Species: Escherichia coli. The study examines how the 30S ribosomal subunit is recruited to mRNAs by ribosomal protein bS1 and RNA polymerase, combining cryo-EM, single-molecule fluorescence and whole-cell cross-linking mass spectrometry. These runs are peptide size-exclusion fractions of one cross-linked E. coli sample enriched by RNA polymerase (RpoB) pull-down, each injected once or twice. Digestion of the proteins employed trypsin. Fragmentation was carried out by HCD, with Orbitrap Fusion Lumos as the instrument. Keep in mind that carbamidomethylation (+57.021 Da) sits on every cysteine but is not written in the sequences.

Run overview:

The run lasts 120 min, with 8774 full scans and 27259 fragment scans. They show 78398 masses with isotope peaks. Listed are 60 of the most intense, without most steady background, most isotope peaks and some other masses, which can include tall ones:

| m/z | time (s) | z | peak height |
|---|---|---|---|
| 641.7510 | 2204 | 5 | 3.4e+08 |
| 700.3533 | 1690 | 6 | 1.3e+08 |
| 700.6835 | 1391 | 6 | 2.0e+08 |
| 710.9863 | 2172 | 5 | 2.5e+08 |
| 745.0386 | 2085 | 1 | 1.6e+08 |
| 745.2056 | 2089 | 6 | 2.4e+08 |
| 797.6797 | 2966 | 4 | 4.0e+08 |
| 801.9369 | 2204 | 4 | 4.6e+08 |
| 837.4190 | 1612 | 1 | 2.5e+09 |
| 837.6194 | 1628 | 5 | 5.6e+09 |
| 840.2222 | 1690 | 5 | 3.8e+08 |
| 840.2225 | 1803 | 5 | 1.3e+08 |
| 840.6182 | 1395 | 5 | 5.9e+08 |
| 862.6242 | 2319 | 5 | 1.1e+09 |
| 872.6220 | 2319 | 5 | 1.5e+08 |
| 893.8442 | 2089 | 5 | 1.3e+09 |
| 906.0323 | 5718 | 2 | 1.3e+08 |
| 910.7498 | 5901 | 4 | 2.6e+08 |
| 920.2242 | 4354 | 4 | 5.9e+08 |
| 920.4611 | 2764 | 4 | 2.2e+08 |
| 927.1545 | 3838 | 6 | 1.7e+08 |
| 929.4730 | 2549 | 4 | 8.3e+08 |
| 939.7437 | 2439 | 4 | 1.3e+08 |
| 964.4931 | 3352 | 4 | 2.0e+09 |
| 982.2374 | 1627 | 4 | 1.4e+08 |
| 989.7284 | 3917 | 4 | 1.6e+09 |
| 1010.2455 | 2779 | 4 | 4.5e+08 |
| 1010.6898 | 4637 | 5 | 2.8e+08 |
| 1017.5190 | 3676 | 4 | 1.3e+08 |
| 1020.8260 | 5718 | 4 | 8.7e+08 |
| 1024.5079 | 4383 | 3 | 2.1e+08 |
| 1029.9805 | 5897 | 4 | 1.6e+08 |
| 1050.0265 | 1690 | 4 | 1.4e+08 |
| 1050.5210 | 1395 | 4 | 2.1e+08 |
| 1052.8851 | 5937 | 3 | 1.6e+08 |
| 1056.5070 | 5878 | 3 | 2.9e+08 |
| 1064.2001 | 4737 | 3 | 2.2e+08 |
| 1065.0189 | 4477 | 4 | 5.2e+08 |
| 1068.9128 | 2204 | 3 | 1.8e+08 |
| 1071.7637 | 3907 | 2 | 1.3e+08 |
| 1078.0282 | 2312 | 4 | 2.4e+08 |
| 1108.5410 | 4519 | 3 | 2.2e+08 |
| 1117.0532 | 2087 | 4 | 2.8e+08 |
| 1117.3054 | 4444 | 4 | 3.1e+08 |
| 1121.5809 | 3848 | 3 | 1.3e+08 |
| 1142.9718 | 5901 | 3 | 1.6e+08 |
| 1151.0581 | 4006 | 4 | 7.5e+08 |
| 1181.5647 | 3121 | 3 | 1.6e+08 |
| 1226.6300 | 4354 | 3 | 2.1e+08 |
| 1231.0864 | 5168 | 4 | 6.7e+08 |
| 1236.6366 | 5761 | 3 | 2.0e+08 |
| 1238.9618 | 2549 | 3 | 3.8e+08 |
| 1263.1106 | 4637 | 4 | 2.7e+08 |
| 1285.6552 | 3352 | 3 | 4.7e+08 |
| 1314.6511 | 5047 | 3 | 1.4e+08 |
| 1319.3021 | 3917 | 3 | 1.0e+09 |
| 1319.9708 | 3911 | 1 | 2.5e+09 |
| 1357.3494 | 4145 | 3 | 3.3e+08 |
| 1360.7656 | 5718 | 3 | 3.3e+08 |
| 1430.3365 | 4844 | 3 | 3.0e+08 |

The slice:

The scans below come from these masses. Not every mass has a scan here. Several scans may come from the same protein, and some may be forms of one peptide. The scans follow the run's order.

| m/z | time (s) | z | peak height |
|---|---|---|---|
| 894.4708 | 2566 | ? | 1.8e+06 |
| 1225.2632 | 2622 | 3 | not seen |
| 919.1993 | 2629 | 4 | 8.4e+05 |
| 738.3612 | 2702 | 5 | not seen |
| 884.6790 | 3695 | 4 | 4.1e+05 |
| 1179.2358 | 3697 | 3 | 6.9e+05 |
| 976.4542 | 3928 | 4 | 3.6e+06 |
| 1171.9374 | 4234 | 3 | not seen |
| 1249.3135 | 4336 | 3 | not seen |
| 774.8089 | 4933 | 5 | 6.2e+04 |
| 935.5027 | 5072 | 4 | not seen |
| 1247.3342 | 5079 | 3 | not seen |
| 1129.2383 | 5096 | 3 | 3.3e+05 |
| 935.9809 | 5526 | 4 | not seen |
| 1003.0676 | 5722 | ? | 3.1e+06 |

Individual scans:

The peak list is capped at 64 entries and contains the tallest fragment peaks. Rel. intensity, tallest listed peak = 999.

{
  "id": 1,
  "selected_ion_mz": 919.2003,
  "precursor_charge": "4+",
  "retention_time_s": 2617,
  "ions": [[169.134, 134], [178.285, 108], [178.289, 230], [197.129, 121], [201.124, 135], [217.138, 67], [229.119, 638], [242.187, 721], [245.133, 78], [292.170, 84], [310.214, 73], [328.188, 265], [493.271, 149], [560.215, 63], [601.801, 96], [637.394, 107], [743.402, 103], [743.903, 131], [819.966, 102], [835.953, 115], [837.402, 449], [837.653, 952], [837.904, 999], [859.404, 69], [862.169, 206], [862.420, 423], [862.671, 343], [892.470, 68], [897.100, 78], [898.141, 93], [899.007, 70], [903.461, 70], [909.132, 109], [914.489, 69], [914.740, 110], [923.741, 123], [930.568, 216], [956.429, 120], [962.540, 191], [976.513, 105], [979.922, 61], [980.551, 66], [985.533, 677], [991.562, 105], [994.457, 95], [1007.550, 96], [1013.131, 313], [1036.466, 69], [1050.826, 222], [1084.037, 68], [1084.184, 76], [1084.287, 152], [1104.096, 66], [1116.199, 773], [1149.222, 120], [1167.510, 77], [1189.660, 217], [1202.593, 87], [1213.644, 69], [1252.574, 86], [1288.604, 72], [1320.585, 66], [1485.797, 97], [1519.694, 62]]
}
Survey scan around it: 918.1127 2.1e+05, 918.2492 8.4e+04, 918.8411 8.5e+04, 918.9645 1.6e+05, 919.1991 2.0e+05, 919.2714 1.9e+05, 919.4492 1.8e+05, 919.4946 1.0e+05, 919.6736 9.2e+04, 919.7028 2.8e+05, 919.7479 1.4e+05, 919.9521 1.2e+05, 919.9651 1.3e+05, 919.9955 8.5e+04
ID: VEVPVLGIVENMSVHICSNCGHHEPIFGTGGAEK (confidence 60%)
From: Iron-sulfur cluster carrier protein (mrp, P0AF08), if the peptide is right
Fragment matches: [(976.513, "y10+"), (956.429, "y26+++"), (1013.131, "y28+++"), (1050.826, "y29+++"), (1116.199, "y31+++"), (837.402, "y31++++"), (1149.222, "y32+++"), (862.169, "y32++++"), (229.119, "b2+"), (328.188, "b3+"), (637.394, "b6+"), (201.124, "a2+"), (310.214, "int. PVL"), (837.653, "y31++++ 13C"), (837.904, "y31++++ 13C2"), (862.420, "y32++++ 13C"), (862.671, "y32++++ 13C2")]

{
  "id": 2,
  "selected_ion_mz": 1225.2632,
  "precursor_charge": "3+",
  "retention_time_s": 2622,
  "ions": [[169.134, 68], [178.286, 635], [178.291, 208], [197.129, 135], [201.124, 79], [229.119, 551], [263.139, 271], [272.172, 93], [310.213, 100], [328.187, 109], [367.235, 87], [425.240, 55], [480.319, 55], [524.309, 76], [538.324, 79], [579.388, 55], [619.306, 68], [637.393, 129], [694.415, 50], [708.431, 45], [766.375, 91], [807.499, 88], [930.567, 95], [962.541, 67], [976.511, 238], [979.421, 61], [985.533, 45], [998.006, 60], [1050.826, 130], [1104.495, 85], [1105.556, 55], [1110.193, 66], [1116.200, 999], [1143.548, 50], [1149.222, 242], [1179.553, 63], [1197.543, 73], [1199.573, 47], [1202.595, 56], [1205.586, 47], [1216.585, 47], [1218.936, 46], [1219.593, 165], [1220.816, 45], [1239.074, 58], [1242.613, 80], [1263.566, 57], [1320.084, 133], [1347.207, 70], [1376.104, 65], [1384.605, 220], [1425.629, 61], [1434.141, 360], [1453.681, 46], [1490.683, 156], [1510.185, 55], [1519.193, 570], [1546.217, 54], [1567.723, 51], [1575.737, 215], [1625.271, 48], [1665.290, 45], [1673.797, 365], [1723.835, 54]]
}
ID: VEVPVLGIVENMSVHICSNCGHHEPIFGTGGAEK (confidence 99%)
From: Iron-sulfur cluster carrier protein (mrp, P0AF08)
Fragment matches: [(619.306, "y7+"), (766.375, "y8+"), (976.511, "y10+"), (1105.556, "y11+"), (1242.613, "y12+"), (979.421, "y18++"), (1104.495, "y20++"), (1197.543, "y22++"), (1320.084, "y24++"), (1384.605, "y25++"), (1434.141, "y26++"), (1490.683, "y27++"), (1519.193, "y28++"), (1575.737, "y29++"), (1625.271, "y30++"), (1673.797, "y31++"), (1116.200, "y31+++"), (1149.222, "y32+++"), (229.119, "b2+"), (328.187, "b3+"), (425.240, "b4+"), (524.309, "b5+"), (637.393, "b6+"), (694.415, "b7+"), (807.499, "b8+"), (1216.585, "b22++"), (1376.104, "y25-NH3++"), (1425.629, "y26-NH3++"), (1510.185, "y28-H2O++"), (1665.290, "y31-NH3++"), (201.124, "a2+"), (1219.593, "parent-NH3+++"), (169.134, "int. VP-CO"), (197.129, "int. VP"), (310.213, "int. PVL"), (367.235, "int. PVLG"), (480.319, "int. PVLGI"), (579.388, "int. PVLGIV")]

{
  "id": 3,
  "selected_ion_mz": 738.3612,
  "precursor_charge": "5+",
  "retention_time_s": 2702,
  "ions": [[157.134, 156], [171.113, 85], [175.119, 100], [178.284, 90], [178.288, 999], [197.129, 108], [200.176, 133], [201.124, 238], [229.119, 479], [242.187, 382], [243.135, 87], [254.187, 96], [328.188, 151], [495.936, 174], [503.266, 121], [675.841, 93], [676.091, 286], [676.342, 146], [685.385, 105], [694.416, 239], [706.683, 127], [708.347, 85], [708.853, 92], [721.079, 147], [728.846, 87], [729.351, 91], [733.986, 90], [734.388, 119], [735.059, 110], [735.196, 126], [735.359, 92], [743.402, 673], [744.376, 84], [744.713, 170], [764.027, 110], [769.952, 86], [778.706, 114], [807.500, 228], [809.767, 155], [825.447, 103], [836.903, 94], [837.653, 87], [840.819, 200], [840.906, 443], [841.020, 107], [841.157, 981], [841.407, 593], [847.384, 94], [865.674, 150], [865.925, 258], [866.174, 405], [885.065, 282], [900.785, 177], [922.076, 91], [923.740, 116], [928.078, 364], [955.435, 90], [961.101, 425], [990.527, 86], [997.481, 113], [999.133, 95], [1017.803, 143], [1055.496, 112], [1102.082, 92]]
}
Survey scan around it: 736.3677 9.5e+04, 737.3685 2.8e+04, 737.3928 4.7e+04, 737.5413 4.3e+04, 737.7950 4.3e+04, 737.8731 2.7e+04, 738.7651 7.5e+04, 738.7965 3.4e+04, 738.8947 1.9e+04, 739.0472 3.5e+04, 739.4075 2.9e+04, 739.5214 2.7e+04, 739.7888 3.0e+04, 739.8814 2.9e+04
ID: VEVPVLGIVENMSVHICSNCGHHEPIFGTGGAE(+14.02)K (confidence 30%)
From: Iron-sulfur cluster carrier protein (mrp, P0AF08), if the peptide is right
Fragment matches: [(990.527, "y10+"), (885.065, "y24+++"), (928.078, "y25+++"), (961.101, "y26+++"), (1017.803, "y28+++"), (1055.496, "y29+++"), (229.119, "b2+"), (328.188, "b3+"), (694.416, "b7+"), (807.500, "b8+"), (201.124, "a2+")]

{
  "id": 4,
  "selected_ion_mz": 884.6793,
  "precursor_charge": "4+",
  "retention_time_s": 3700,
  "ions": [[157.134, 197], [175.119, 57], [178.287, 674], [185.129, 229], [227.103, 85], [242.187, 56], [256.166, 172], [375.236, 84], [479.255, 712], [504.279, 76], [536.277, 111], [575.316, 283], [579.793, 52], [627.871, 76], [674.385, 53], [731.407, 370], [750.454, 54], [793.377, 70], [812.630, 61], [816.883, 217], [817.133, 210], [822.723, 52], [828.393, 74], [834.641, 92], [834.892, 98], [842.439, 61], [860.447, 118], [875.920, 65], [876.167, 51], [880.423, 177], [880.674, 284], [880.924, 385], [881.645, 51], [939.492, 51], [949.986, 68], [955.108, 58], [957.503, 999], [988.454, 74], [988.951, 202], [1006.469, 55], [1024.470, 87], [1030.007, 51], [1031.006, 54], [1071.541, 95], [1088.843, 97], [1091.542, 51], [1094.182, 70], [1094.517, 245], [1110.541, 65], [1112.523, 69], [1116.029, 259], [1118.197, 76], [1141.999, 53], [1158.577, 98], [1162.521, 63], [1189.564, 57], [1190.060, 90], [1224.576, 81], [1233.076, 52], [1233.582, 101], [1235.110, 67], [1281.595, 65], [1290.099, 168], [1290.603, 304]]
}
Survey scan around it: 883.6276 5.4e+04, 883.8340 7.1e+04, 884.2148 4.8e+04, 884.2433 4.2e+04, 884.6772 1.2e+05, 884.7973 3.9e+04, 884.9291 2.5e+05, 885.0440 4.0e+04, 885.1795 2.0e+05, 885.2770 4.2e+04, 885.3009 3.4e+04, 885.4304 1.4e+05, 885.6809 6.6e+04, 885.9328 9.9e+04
ID: ALAPLGNLIAFDVHSTDYCGDFSNPEGVAETVR (confidence 99%)
From: dTDP-4-dehydrorhamnose reductase (rfbD, P37760)
Fragment matches: [(175.119, "y1+"), (375.236, "y3+"), (504.279, "y4+"), (575.316, "y5+"), (674.385, "y6+"), (731.407, "y7+"), (860.447, "y8+"), (957.503, "y9+"), (479.255, "y9++"), (1071.541, "y10+"), (536.277, "y10++"), (1158.577, "y11+"), (579.793, "y11++"), (1094.182, "y30+++"), (185.129, "b2+"), (256.166, "b3+"), (750.454, "b8+"), (949.986, "b18++"), (1030.007, "b19++"), (1116.029, "b21++"), (1189.564, "b22++"), (1233.076, "b23++"), (1290.099, "b24++"), (842.439, "y8-H2O+"), (939.492, "y9-H2O+"), (1224.576, "b23-NH3++"), (1281.595, "b24-NH3++"), (157.134, "a2+"), (880.423, "parent-NH3++++"), (227.103, "int. PE"), (880.674, "parent-NH3++++ 13C"), (880.924, "parent-NH3++++ 13C2"), (1094.517, "y30+++ 13C"), (1190.060, "b22++ 13C"), (1233.582, "b23++ 13C"), (1290.603, "b24++ 13C")]

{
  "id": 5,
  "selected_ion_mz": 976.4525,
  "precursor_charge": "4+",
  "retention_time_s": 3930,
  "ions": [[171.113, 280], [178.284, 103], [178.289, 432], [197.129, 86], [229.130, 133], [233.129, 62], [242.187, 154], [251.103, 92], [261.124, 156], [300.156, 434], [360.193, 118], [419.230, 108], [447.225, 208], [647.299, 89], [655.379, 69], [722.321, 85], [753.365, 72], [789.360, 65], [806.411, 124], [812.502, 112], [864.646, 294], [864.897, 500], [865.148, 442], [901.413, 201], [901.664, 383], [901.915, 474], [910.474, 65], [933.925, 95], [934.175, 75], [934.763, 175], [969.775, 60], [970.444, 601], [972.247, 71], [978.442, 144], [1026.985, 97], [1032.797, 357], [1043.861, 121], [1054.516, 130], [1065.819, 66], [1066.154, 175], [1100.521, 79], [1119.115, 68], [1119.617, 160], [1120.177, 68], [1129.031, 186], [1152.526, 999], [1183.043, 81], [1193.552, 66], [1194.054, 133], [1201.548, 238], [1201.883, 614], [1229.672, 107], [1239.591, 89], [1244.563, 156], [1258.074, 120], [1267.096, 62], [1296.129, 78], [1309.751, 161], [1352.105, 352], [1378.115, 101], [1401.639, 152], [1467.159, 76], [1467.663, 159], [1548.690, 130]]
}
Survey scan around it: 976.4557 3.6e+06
ID: GLEFPYVYMVGMEEGFLPHQSSIDEDNIDEERR at M+1 (confidence 90%)
From: ATP-dependent DNA helicase Rep (rep, P09980)
Fragment matches: [(789.360, "y13++"), (970.444, "y16++"), (647.299, "y16+++"), (1026.985, "y17++"), (1129.031, "y19++"), (1193.552, "y20++"), (1258.074, "y21++"), (1352.105, "y23++"), (1401.639, "y24++"), (934.763, "y24+++"), (1467.159, "y25++"), (978.442, "y25+++"), (1548.690, "y26++"), (1032.797, "y26+++"), (1065.819, "y27+++"), (1120.177, "y28+++"), (1152.526, "y29+++"), (1201.548, "y30+++"), (901.413, "y30++++"), (1244.563, "y31+++"), (171.113, "b2+"), (300.156, "b3+"), (447.225, "b4+"), (806.411, "b7+"), (1100.521, "b9+"), (419.230, "a4+"), (233.129, "int. PY-CO"), (261.124, "int. PY"), (360.193, "int. PYV"), (753.365, "int. PYVYMV"), (901.664, "y30++++ 13C"), (901.915, "y30++++ 13C2"), (1066.154, "y27+++ 13C"), (1194.054, "y20++ 13C"), (1201.883, "y30+++ 13C"), (1467.663, "y25++ 13C")]

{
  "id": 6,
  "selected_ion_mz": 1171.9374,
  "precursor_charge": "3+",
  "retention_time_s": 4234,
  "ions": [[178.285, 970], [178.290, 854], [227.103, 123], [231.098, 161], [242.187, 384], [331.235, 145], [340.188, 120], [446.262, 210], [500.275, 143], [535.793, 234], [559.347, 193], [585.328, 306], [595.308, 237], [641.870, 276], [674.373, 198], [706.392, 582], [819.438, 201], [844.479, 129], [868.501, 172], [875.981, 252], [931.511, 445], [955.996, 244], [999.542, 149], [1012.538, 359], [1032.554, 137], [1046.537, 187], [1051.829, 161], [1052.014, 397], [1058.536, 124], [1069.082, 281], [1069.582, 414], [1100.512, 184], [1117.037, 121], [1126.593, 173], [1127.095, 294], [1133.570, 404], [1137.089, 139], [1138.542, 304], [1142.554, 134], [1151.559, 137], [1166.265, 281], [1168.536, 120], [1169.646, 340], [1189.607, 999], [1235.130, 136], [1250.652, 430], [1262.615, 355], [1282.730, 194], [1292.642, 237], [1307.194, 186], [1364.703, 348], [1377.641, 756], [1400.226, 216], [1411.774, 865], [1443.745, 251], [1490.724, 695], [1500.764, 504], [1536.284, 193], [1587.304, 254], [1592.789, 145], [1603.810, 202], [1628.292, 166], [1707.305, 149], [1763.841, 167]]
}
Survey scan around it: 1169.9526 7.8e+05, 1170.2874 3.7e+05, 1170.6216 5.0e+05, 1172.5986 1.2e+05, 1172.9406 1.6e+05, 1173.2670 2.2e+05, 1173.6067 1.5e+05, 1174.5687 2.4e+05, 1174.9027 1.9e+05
ID: KRNDILQMAVLEPELCILDESDSGLDIDALK (confidence 99%)
From: Probable ATP-dependent transporter SufC (sufC, P77499)
Fragment matches: [(331.235, "y3+"), (446.262, "y4+"), (559.347, "y5+"), (674.373, "y6+"), (844.479, "y8+"), (931.511, "y9+"), (1046.537, "y10+"), (1133.570, "y11+"), (1262.615, "y12+"), (1377.641, "y13+"), (1490.724, "y14+"), (1603.810, "y15+"), (1763.841, "y16+"), (1052.014, "y19++"), (1500.764, "y27++"), (868.501, "b7+"), (999.542, "b8+"), (500.275, "b8++"), (535.793, "b9++"), (1169.646, "b10+"), (585.328, "b10++"), (1282.730, "b11+"), (641.870, "b11++"), (1411.774, "b12+"), (706.392, "b12++"), (819.438, "b14++"), (875.981, "b15++"), (955.996, "b16++"), (1012.538, "b17++"), (1069.082, "b18++"), (1126.593, "b19++"), (242.187, "y2-H2O+"), (1166.265, "parent-NH3+++"), (227.103, "int. EP"), (340.188, "int. LEP"), (1069.582, "b18++ 13C"), (1127.095, "b19++ 13C")]

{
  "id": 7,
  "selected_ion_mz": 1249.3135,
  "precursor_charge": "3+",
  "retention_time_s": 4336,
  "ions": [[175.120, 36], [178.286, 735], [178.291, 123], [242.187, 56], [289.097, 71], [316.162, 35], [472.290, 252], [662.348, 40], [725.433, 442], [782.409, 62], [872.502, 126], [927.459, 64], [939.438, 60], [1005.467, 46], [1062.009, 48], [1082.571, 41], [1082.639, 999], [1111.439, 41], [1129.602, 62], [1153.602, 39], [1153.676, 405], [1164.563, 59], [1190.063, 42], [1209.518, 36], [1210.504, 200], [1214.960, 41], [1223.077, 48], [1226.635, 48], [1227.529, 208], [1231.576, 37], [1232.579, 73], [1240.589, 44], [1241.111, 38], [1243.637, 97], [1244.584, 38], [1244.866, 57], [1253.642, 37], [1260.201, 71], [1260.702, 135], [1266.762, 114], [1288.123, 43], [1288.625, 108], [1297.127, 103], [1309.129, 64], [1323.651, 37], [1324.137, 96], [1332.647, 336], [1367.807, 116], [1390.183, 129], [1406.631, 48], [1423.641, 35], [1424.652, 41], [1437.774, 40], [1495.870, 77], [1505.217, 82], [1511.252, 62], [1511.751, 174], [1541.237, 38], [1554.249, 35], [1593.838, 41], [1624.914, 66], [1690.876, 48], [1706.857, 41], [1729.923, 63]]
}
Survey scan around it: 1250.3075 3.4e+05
ID: QCPSCGSTHLVPVGLGTEQLEQTLAPLFPGVPISR (confidence 90%)
From: Replication restart protein PriA (priA, P17888)
Fragment matches: [(175.120, "y1+"), (472.290, "y4+"), (725.433, "y7+"), (872.502, "y8+"), (1082.639, "y10+"), (1153.676, "y11+"), (1266.762, "y12+"), (1367.807, "y13+"), (1495.870, "y14+"), (1624.914, "y15+"), (1260.201, "y24++"), (289.097, "b2+"), (1227.529, "b11+"), (1423.641, "b13+"), (1190.063, "b22++"), (1240.589, "b23++"), (1297.127, "b24++"), (1332.647, "b25++"), (1511.252, "b28++"), (1111.439, "b10-NH3+"), (1209.518, "b11-H2O+"), (1210.504, "b11-NH3+"), (1406.631, "b13-NH3+"), (1231.576, "b23-H2O++"), (1288.123, "b24-H2O++"), (1288.625, "b24-NH3++"), (1323.651, "b25-H2O++"), (1324.137, "b25-NH3++"), (1243.637, "parent-NH3+++"), (1260.702, "y24++ 13C"), (1424.652, "b13+ 13C"), (1511.751, "b28++ 13C")]

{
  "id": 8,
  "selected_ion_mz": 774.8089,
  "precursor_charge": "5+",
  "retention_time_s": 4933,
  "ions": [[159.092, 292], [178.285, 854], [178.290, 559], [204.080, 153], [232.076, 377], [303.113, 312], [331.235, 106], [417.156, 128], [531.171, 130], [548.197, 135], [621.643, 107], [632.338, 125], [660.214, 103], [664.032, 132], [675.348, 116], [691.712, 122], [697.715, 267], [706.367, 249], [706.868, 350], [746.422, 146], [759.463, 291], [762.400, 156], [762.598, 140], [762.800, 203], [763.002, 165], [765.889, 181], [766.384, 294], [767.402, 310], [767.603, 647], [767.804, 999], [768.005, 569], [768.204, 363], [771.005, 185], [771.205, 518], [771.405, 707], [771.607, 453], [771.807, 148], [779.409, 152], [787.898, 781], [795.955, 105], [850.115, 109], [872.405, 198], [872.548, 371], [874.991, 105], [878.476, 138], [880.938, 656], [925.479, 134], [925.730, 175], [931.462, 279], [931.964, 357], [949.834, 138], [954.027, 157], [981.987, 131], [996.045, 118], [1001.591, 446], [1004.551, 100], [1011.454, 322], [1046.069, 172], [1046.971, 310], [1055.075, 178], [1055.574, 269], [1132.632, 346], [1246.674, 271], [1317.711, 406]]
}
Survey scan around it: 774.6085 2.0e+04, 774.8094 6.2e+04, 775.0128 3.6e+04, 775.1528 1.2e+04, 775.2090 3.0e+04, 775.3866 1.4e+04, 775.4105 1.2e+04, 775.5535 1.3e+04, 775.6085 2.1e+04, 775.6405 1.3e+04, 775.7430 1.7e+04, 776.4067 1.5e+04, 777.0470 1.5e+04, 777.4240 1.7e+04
ID: VALNKPDVAGLYHLVASGTTTWYDYAALVFEEARK at M+1 (confidence 90%)
From: dTDP-4-dehydrorhamnose reductase (rfbD, P37760)
Fragment matches: [(632.338, "y5+"), (779.409, "y6+"), (878.476, "y7+"), (706.367, "y12++"), (787.898, "y13++"), (880.938, "y14++"), (931.462, "y15++"), (981.987, "y16++"), (746.422, "b14++"), (795.955, "b15++"), (874.991, "b17++"), (954.027, "b19++"), (1004.551, "b20++"), (1055.075, "b21++"), (996.045, "b20-NH3++"), (1046.069, "b21-H2O++"), (771.005, "parent-H2O^5"), (771.205, "parent-NH3^5"), (159.092, "imm(W)"), (706.868, "y12++ 13C"), (771.405, "parent-NH3^5 13C"), (771.607, "parent-NH3^5 13C2"), (771.807, "parent-NH3^5 13C3"), (931.964, "y15++ 13C"), (1055.574, "b21++ 13C")]

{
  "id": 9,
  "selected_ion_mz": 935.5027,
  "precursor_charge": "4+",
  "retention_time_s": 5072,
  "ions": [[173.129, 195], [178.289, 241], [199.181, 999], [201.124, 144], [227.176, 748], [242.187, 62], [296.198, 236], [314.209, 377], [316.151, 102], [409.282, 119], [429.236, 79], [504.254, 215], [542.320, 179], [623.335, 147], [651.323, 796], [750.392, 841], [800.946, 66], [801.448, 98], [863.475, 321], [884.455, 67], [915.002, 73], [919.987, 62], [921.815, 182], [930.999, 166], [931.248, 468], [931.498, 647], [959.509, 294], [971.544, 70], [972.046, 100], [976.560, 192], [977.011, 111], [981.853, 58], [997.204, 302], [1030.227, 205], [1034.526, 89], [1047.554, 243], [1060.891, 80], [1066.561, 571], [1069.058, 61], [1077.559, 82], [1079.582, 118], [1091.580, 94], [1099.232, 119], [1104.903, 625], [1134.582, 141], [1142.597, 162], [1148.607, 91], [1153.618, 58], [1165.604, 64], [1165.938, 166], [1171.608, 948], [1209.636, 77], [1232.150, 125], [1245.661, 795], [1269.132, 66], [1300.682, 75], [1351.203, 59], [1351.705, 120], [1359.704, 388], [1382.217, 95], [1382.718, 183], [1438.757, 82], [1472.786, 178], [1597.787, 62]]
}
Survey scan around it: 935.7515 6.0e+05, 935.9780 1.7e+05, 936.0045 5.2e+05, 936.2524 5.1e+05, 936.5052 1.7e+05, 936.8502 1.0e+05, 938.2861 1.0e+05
ID: LLSLDGPTGALTHGTFTDLLDKLNPGDLLVFNNTR (confidence 99%)
From: S-adenosylmethionine:tRNA ribosyltransferase-isomerase (queA, P0A7G0)
Fragment matches: [(504.254, "y4+"), (651.323, "y5+"), (750.392, "y6+"), (863.475, "y7+"), (976.560, "y8+"), (1091.580, "y9+"), (1148.607, "y10+"), (1245.661, "y11+"), (623.335, "y11++"), (1359.704, "y12+"), (1472.786, "y13+"), (800.946, "y14++"), (915.002, "y16++"), (971.544, "y17++"), (1079.582, "y19++"), (1232.150, "y22++"), (1300.682, "y23++"), (1351.203, "y24++"), (1047.554, "y29+++"), (1066.561, "y30+++"), (1104.903, "y31+++"), (1142.597, "y32+++"), (1171.608, "y33+++"), (227.176, "b2+"), (314.209, "b3+"), (542.320, "b5+"), (1382.217, "b27++"), (921.815, "b27+++"), (1438.757, "b28++"), (959.509, "b28+++"), (997.204, "b29+++"), (1030.227, "b30+++"), (296.198, "b3-H2O+"), (409.282, "b4-H2O+"), (199.181, "a2+"), (930.999, "parent-H2O++++"), (931.248, "parent-NH3++++"), (173.129, "int. LS-CO"), (201.124, "int. LS"), (242.187, "int. KL"), (316.151, "int. SLD"), (429.236, "int. LSLD"), (801.448, "y14++ 13C"), (931.498, "parent-NH3++++ 13C"), (972.046, "y17++ 13C"), (1351.705, "y24++ 13C"), (1382.718, "b27++ 13C")]

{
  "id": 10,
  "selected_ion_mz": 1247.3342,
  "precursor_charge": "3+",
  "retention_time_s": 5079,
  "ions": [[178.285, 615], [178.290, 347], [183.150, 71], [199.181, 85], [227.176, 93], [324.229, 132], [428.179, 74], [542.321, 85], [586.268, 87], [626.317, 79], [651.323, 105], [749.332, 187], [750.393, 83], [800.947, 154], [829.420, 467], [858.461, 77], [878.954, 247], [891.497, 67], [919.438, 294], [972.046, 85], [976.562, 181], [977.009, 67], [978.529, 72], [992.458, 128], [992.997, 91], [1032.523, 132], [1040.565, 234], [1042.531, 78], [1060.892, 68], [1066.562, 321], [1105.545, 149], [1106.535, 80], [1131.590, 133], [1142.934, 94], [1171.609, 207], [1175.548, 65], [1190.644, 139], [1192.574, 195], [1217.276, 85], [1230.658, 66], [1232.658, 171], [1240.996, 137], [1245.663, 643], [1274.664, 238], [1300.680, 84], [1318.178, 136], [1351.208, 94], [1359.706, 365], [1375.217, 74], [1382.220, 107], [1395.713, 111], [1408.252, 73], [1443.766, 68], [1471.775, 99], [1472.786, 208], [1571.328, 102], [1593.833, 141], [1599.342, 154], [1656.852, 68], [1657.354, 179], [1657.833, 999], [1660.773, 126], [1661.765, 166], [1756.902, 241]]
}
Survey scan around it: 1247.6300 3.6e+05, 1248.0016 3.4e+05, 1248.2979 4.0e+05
ID: LLSLDGPTGALTHGTFTDLLDKLNPGDLLVFNNTR at M+1 (confidence 90%)
From: S-adenosylmethionine:tRNA ribosyltransferase-isomerase (queA, P0A7G0)
Fragment matches: [(651.323, "y5+"), (750.393, "y6+"), (976.562, "y8+"), (1245.663, "y11+"), (1359.706, "y12+"), (1472.786, "y13+"), (800.947, "y14++"), (858.461, "y15++"), (1300.680, "y23++"), (1351.208, "y24++"), (1471.775, "y27++"), (1599.342, "y30++"), (1656.852, "y31++"), (1756.902, "y33++"), (1171.609, "y33+++"), (227.176, "b2+"), (542.321, "b5+"), (1190.644, "b23++"), (1382.220, "b27++"), (1131.590, "y10-NH3+"), (199.181, "a2+"), (1240.996, "parent-H2O+++"), (1657.354, "y31++ 13C")]

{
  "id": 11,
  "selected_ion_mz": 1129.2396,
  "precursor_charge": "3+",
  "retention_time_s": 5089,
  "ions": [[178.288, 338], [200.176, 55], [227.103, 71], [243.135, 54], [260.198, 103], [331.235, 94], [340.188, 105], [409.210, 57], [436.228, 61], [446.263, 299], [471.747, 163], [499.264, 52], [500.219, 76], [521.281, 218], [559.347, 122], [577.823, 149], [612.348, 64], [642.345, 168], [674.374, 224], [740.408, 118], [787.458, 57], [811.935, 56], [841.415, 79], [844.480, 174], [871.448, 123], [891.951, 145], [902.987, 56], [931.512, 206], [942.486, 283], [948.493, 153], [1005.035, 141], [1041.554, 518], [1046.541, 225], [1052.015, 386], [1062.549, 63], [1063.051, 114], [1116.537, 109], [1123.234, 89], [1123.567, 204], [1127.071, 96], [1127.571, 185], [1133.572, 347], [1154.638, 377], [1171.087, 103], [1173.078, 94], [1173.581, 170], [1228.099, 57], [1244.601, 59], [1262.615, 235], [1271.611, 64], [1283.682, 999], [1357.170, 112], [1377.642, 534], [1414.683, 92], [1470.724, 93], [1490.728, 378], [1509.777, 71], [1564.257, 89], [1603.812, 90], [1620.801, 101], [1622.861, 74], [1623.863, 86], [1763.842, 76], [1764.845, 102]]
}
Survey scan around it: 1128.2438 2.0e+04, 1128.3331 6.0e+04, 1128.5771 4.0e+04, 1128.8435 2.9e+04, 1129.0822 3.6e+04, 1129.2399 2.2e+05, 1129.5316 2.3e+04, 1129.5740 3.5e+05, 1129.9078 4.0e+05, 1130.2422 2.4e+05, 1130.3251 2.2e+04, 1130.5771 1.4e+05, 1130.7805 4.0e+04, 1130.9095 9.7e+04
Relative to scan 6, this peptide measures about 128.09 Da lighter. The peaks in common include scan 6's y10+, y11+, y12+, y13+, y14+, y15+, y16+ and y19++. Moved by the same mass, divided by the ion's charge: that scan's b7+ to 740.408 (b6+ here), b8+ to 871.448 (b7+ here), b8++ to 436.228 (b7++ here), b9++ to 471.747 (b8++ here), b10+ to 1041.554 (b9+ here).
ID: RNDILQMAVLEPELCILDESDSGLDIDALK (confidence 99%)
From: Probable ATP-dependent transporter SufC (sufC, P77499)
Fragment matches: [(260.198, "y2+"), (331.235, "y3+"), (446.263, "y4+"), (559.347, "y5+"), (674.374, "y6+"), (787.458, "y7+"), (844.480, "y8+"), (931.512, "y9+"), (1046.541, "y10+"), (1133.572, "y11+"), (1262.615, "y12+"), (1377.642, "y13+"), (1490.728, "y14+"), (1603.812, "y15+"), (1763.842, "y16+"), (1052.015, "y19++"), (1116.537, "y20++"), (1173.078, "y21++"), (499.264, "b4+"), (612.348, "b5+"), (740.408, "b6+"), (871.448, "b7+"), (436.228, "b7++"), (942.486, "b8+"), (471.747, "b8++"), (1041.554, "b9+"), (521.281, "b9++"), (1154.638, "b10+"), (577.823, "b10++"), (1283.682, "b11+"), (642.345, "b11++"), (1509.777, "b13+"), (1622.861, "b14+"), (811.935, "b14++"), (891.951, "b15++"), (948.493, "b16++"), (1005.035, "b17++"), (1062.549, "b18++"), (1127.071, "b19++"), (1228.099, "b21++"), (1271.611, "b22++"), (1470.724, "b26++"), (1244.601, "y12-H2O+"), (1123.234, "parent-H2O+++"), (1123.567, "parent-NH3+++"), (227.103, "int. EP"), (243.135, "int. LE"), (340.188, "int. LEP"), (500.219, "int. PELC"), (1063.051, "b18++ 13C"), (1127.571, "b19++ 13C"), (1173.581, "y21++ 13C"), (1623.863, "b14+ 13C"), (1764.845, "y16+ 13C")]

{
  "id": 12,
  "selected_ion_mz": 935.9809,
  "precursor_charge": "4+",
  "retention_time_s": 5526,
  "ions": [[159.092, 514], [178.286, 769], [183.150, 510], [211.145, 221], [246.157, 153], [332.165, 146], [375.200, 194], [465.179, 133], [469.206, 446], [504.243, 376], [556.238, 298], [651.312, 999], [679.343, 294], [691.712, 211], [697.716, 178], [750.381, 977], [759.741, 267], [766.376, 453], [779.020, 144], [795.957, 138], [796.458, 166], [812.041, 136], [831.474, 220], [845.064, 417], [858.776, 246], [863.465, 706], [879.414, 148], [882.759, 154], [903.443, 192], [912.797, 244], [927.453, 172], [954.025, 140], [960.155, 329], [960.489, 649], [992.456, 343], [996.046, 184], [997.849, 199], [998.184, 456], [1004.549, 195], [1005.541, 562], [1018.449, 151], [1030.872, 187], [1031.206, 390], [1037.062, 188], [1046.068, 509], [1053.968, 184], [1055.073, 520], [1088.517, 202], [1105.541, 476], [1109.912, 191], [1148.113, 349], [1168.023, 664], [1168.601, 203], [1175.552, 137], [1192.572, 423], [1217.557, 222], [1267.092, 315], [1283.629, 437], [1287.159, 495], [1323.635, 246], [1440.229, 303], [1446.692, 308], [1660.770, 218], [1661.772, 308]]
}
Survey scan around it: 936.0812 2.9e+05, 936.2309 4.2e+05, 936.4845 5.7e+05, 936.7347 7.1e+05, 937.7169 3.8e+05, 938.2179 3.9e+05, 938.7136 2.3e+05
ID: VALNKPDVAGLYHLVASGTTTWYDYAALVFEEAR (confidence 90%)
From: dTDP-4-dehydrorhamnose reductase (rfbD, P37760)
Fragment matches: [(246.157, "y2+"), (375.200, "y3+"), (504.243, "y4+"), (651.312, "y5+"), (750.381, "y6+"), (863.465, "y7+"), (1005.541, "y9+"), (1168.601, "y10+"), (1283.629, "y11+"), (1446.692, "y12+"), (795.957, "b15++"), (831.474, "b16++"), (954.025, "b19++"), (1004.549, "b20++"), (1055.073, "b21++"), (1148.113, "b22++"), (1287.159, "b24++"), (912.797, "b25+++"), (960.155, "b27+++"), (997.849, "b28+++"), (1030.872, "b29+++"), (1323.635, "y23-NH3++"), (996.046, "b20-NH3++"), (1046.068, "b21-H2O++"), (465.179, "int. WYD"), (159.092, "imm(W)"), (796.458, "b15++ 13C"), (960.489, "b27+++ 13C"), (998.184, "b28+++ 13C"), (1031.206, "b29+++ 13C")]

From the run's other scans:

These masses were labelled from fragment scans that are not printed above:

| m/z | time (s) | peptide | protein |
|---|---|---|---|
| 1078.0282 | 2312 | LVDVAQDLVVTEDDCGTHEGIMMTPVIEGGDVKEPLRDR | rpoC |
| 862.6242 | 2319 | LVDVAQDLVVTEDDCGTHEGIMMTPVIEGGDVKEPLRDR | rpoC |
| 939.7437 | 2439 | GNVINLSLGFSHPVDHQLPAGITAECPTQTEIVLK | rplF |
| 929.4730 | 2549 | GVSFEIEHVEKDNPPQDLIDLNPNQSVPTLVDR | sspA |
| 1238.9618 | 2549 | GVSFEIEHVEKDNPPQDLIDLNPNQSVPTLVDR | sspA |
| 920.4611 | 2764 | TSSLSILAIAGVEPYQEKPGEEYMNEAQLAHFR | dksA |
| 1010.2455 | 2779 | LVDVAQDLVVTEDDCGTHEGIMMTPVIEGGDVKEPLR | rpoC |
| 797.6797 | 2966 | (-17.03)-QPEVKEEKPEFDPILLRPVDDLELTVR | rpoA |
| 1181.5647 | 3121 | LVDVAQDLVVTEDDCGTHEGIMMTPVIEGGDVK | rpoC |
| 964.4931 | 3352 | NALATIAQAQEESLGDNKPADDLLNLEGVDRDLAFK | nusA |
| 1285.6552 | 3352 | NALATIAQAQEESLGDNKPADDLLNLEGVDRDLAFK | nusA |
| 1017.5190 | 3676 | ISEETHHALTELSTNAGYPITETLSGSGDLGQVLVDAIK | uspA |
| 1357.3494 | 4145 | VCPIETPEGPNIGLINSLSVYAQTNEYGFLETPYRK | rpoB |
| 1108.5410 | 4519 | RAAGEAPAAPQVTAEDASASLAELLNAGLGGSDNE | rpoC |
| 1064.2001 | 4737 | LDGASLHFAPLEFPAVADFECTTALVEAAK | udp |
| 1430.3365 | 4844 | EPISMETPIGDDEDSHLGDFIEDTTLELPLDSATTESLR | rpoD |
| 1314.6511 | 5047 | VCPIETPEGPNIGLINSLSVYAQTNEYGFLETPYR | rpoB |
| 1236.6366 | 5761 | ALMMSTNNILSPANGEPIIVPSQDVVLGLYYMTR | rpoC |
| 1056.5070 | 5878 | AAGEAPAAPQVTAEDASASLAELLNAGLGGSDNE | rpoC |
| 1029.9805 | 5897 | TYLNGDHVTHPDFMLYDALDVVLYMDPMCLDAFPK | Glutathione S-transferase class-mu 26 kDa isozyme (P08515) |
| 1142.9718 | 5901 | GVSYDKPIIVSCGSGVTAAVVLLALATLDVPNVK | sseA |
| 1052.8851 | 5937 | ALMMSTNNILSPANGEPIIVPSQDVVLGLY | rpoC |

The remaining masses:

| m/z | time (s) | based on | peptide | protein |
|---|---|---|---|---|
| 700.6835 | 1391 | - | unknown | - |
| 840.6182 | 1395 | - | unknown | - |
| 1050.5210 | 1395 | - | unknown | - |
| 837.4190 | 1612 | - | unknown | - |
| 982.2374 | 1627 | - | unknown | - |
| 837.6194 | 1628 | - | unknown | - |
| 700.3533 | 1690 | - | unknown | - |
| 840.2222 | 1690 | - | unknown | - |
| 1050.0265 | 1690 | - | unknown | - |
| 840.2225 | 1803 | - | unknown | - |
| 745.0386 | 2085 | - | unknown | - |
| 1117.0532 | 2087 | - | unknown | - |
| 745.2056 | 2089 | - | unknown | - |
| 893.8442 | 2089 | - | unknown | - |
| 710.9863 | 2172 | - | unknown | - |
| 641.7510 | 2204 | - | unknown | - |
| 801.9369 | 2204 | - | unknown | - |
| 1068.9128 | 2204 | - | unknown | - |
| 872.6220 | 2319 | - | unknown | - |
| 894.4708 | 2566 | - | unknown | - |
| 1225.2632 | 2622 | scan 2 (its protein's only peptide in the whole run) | VEVPVLGIVENMSVHICSNCGHHEPIFGTGGAEK | mrp (rests on one peptide) |
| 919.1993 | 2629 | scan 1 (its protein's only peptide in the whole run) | VEVPVLGIVENMSVHICSNCGHHEPIFGTGGAEK (uncertain) | mrp, if the peptide is right (rests on one peptide) |
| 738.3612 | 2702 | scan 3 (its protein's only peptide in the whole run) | VEVPVLGIVENMSVHICSNCGHHEPIFGTGGAE(+14.02)K (only a guess) | mrp, if the peptide is right (rests on one peptide) |
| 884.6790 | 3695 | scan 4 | ALAPLGNLIAFDVHSTDYCGDFSNPEGVAETVR | rfbD |
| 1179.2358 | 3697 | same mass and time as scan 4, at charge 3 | ALAPLGNLIAFDVHSTDYCGDFSNPEGVAETVR | rfbD |
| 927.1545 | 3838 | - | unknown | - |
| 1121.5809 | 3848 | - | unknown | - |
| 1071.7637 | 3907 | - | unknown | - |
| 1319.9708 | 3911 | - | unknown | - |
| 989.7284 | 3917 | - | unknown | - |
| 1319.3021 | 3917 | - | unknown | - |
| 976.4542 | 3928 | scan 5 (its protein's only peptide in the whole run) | GLEFPYVYMVGMEEGFLPHQSSIDEDNIDEERR at M+1 | rep (rests on one peptide) |
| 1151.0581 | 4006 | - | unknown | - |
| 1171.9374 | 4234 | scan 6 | KRNDILQMAVLEPELCILDESDSGLDIDALK | sufC |
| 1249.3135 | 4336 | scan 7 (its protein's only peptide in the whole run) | QCPSCGSTHLVPVGLGTEQLEQTLAPLFPGVPISR | priA (rests on one peptide) |
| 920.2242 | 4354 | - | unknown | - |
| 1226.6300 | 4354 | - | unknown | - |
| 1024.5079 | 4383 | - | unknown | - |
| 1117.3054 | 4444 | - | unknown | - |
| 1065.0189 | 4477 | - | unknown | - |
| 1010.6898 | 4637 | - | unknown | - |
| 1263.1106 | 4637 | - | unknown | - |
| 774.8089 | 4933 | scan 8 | VALNKPDVAGLYHLVASGTTTWYDYAALVFEEARK at M+1 | rfbD |
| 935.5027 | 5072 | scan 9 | LLSLDGPTGALTHGTFTDLLDKLNPGDLLVFNNTR | queA |
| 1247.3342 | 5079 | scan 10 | LLSLDGPTGALTHGTFTDLLDKLNPGDLLVFNNTR at M+1 | queA |
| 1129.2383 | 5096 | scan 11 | RNDILQMAVLEPELCILDESDSGLDIDALK | sufC |
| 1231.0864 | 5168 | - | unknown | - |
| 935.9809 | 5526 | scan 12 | VALNKPDVAGLYHLVASGTTTWYDYAALVFEEAR | rfbD |
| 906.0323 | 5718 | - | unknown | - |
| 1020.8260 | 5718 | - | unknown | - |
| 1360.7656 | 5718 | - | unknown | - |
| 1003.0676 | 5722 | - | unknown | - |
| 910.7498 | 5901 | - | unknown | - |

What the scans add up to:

- Scans 4, 8 and 12: 3 peptides of dTDP-4-dehydrorhamnose reductase (rfbD, P37760). These scans cover residues 19-51 and 202-236 of its 299 residues.
- Scans 6 and 11: 2 peptides of Probable ATP-dependent transporter SufC (sufC, P77499). These scans cover residues 152-182 of its 248 residues.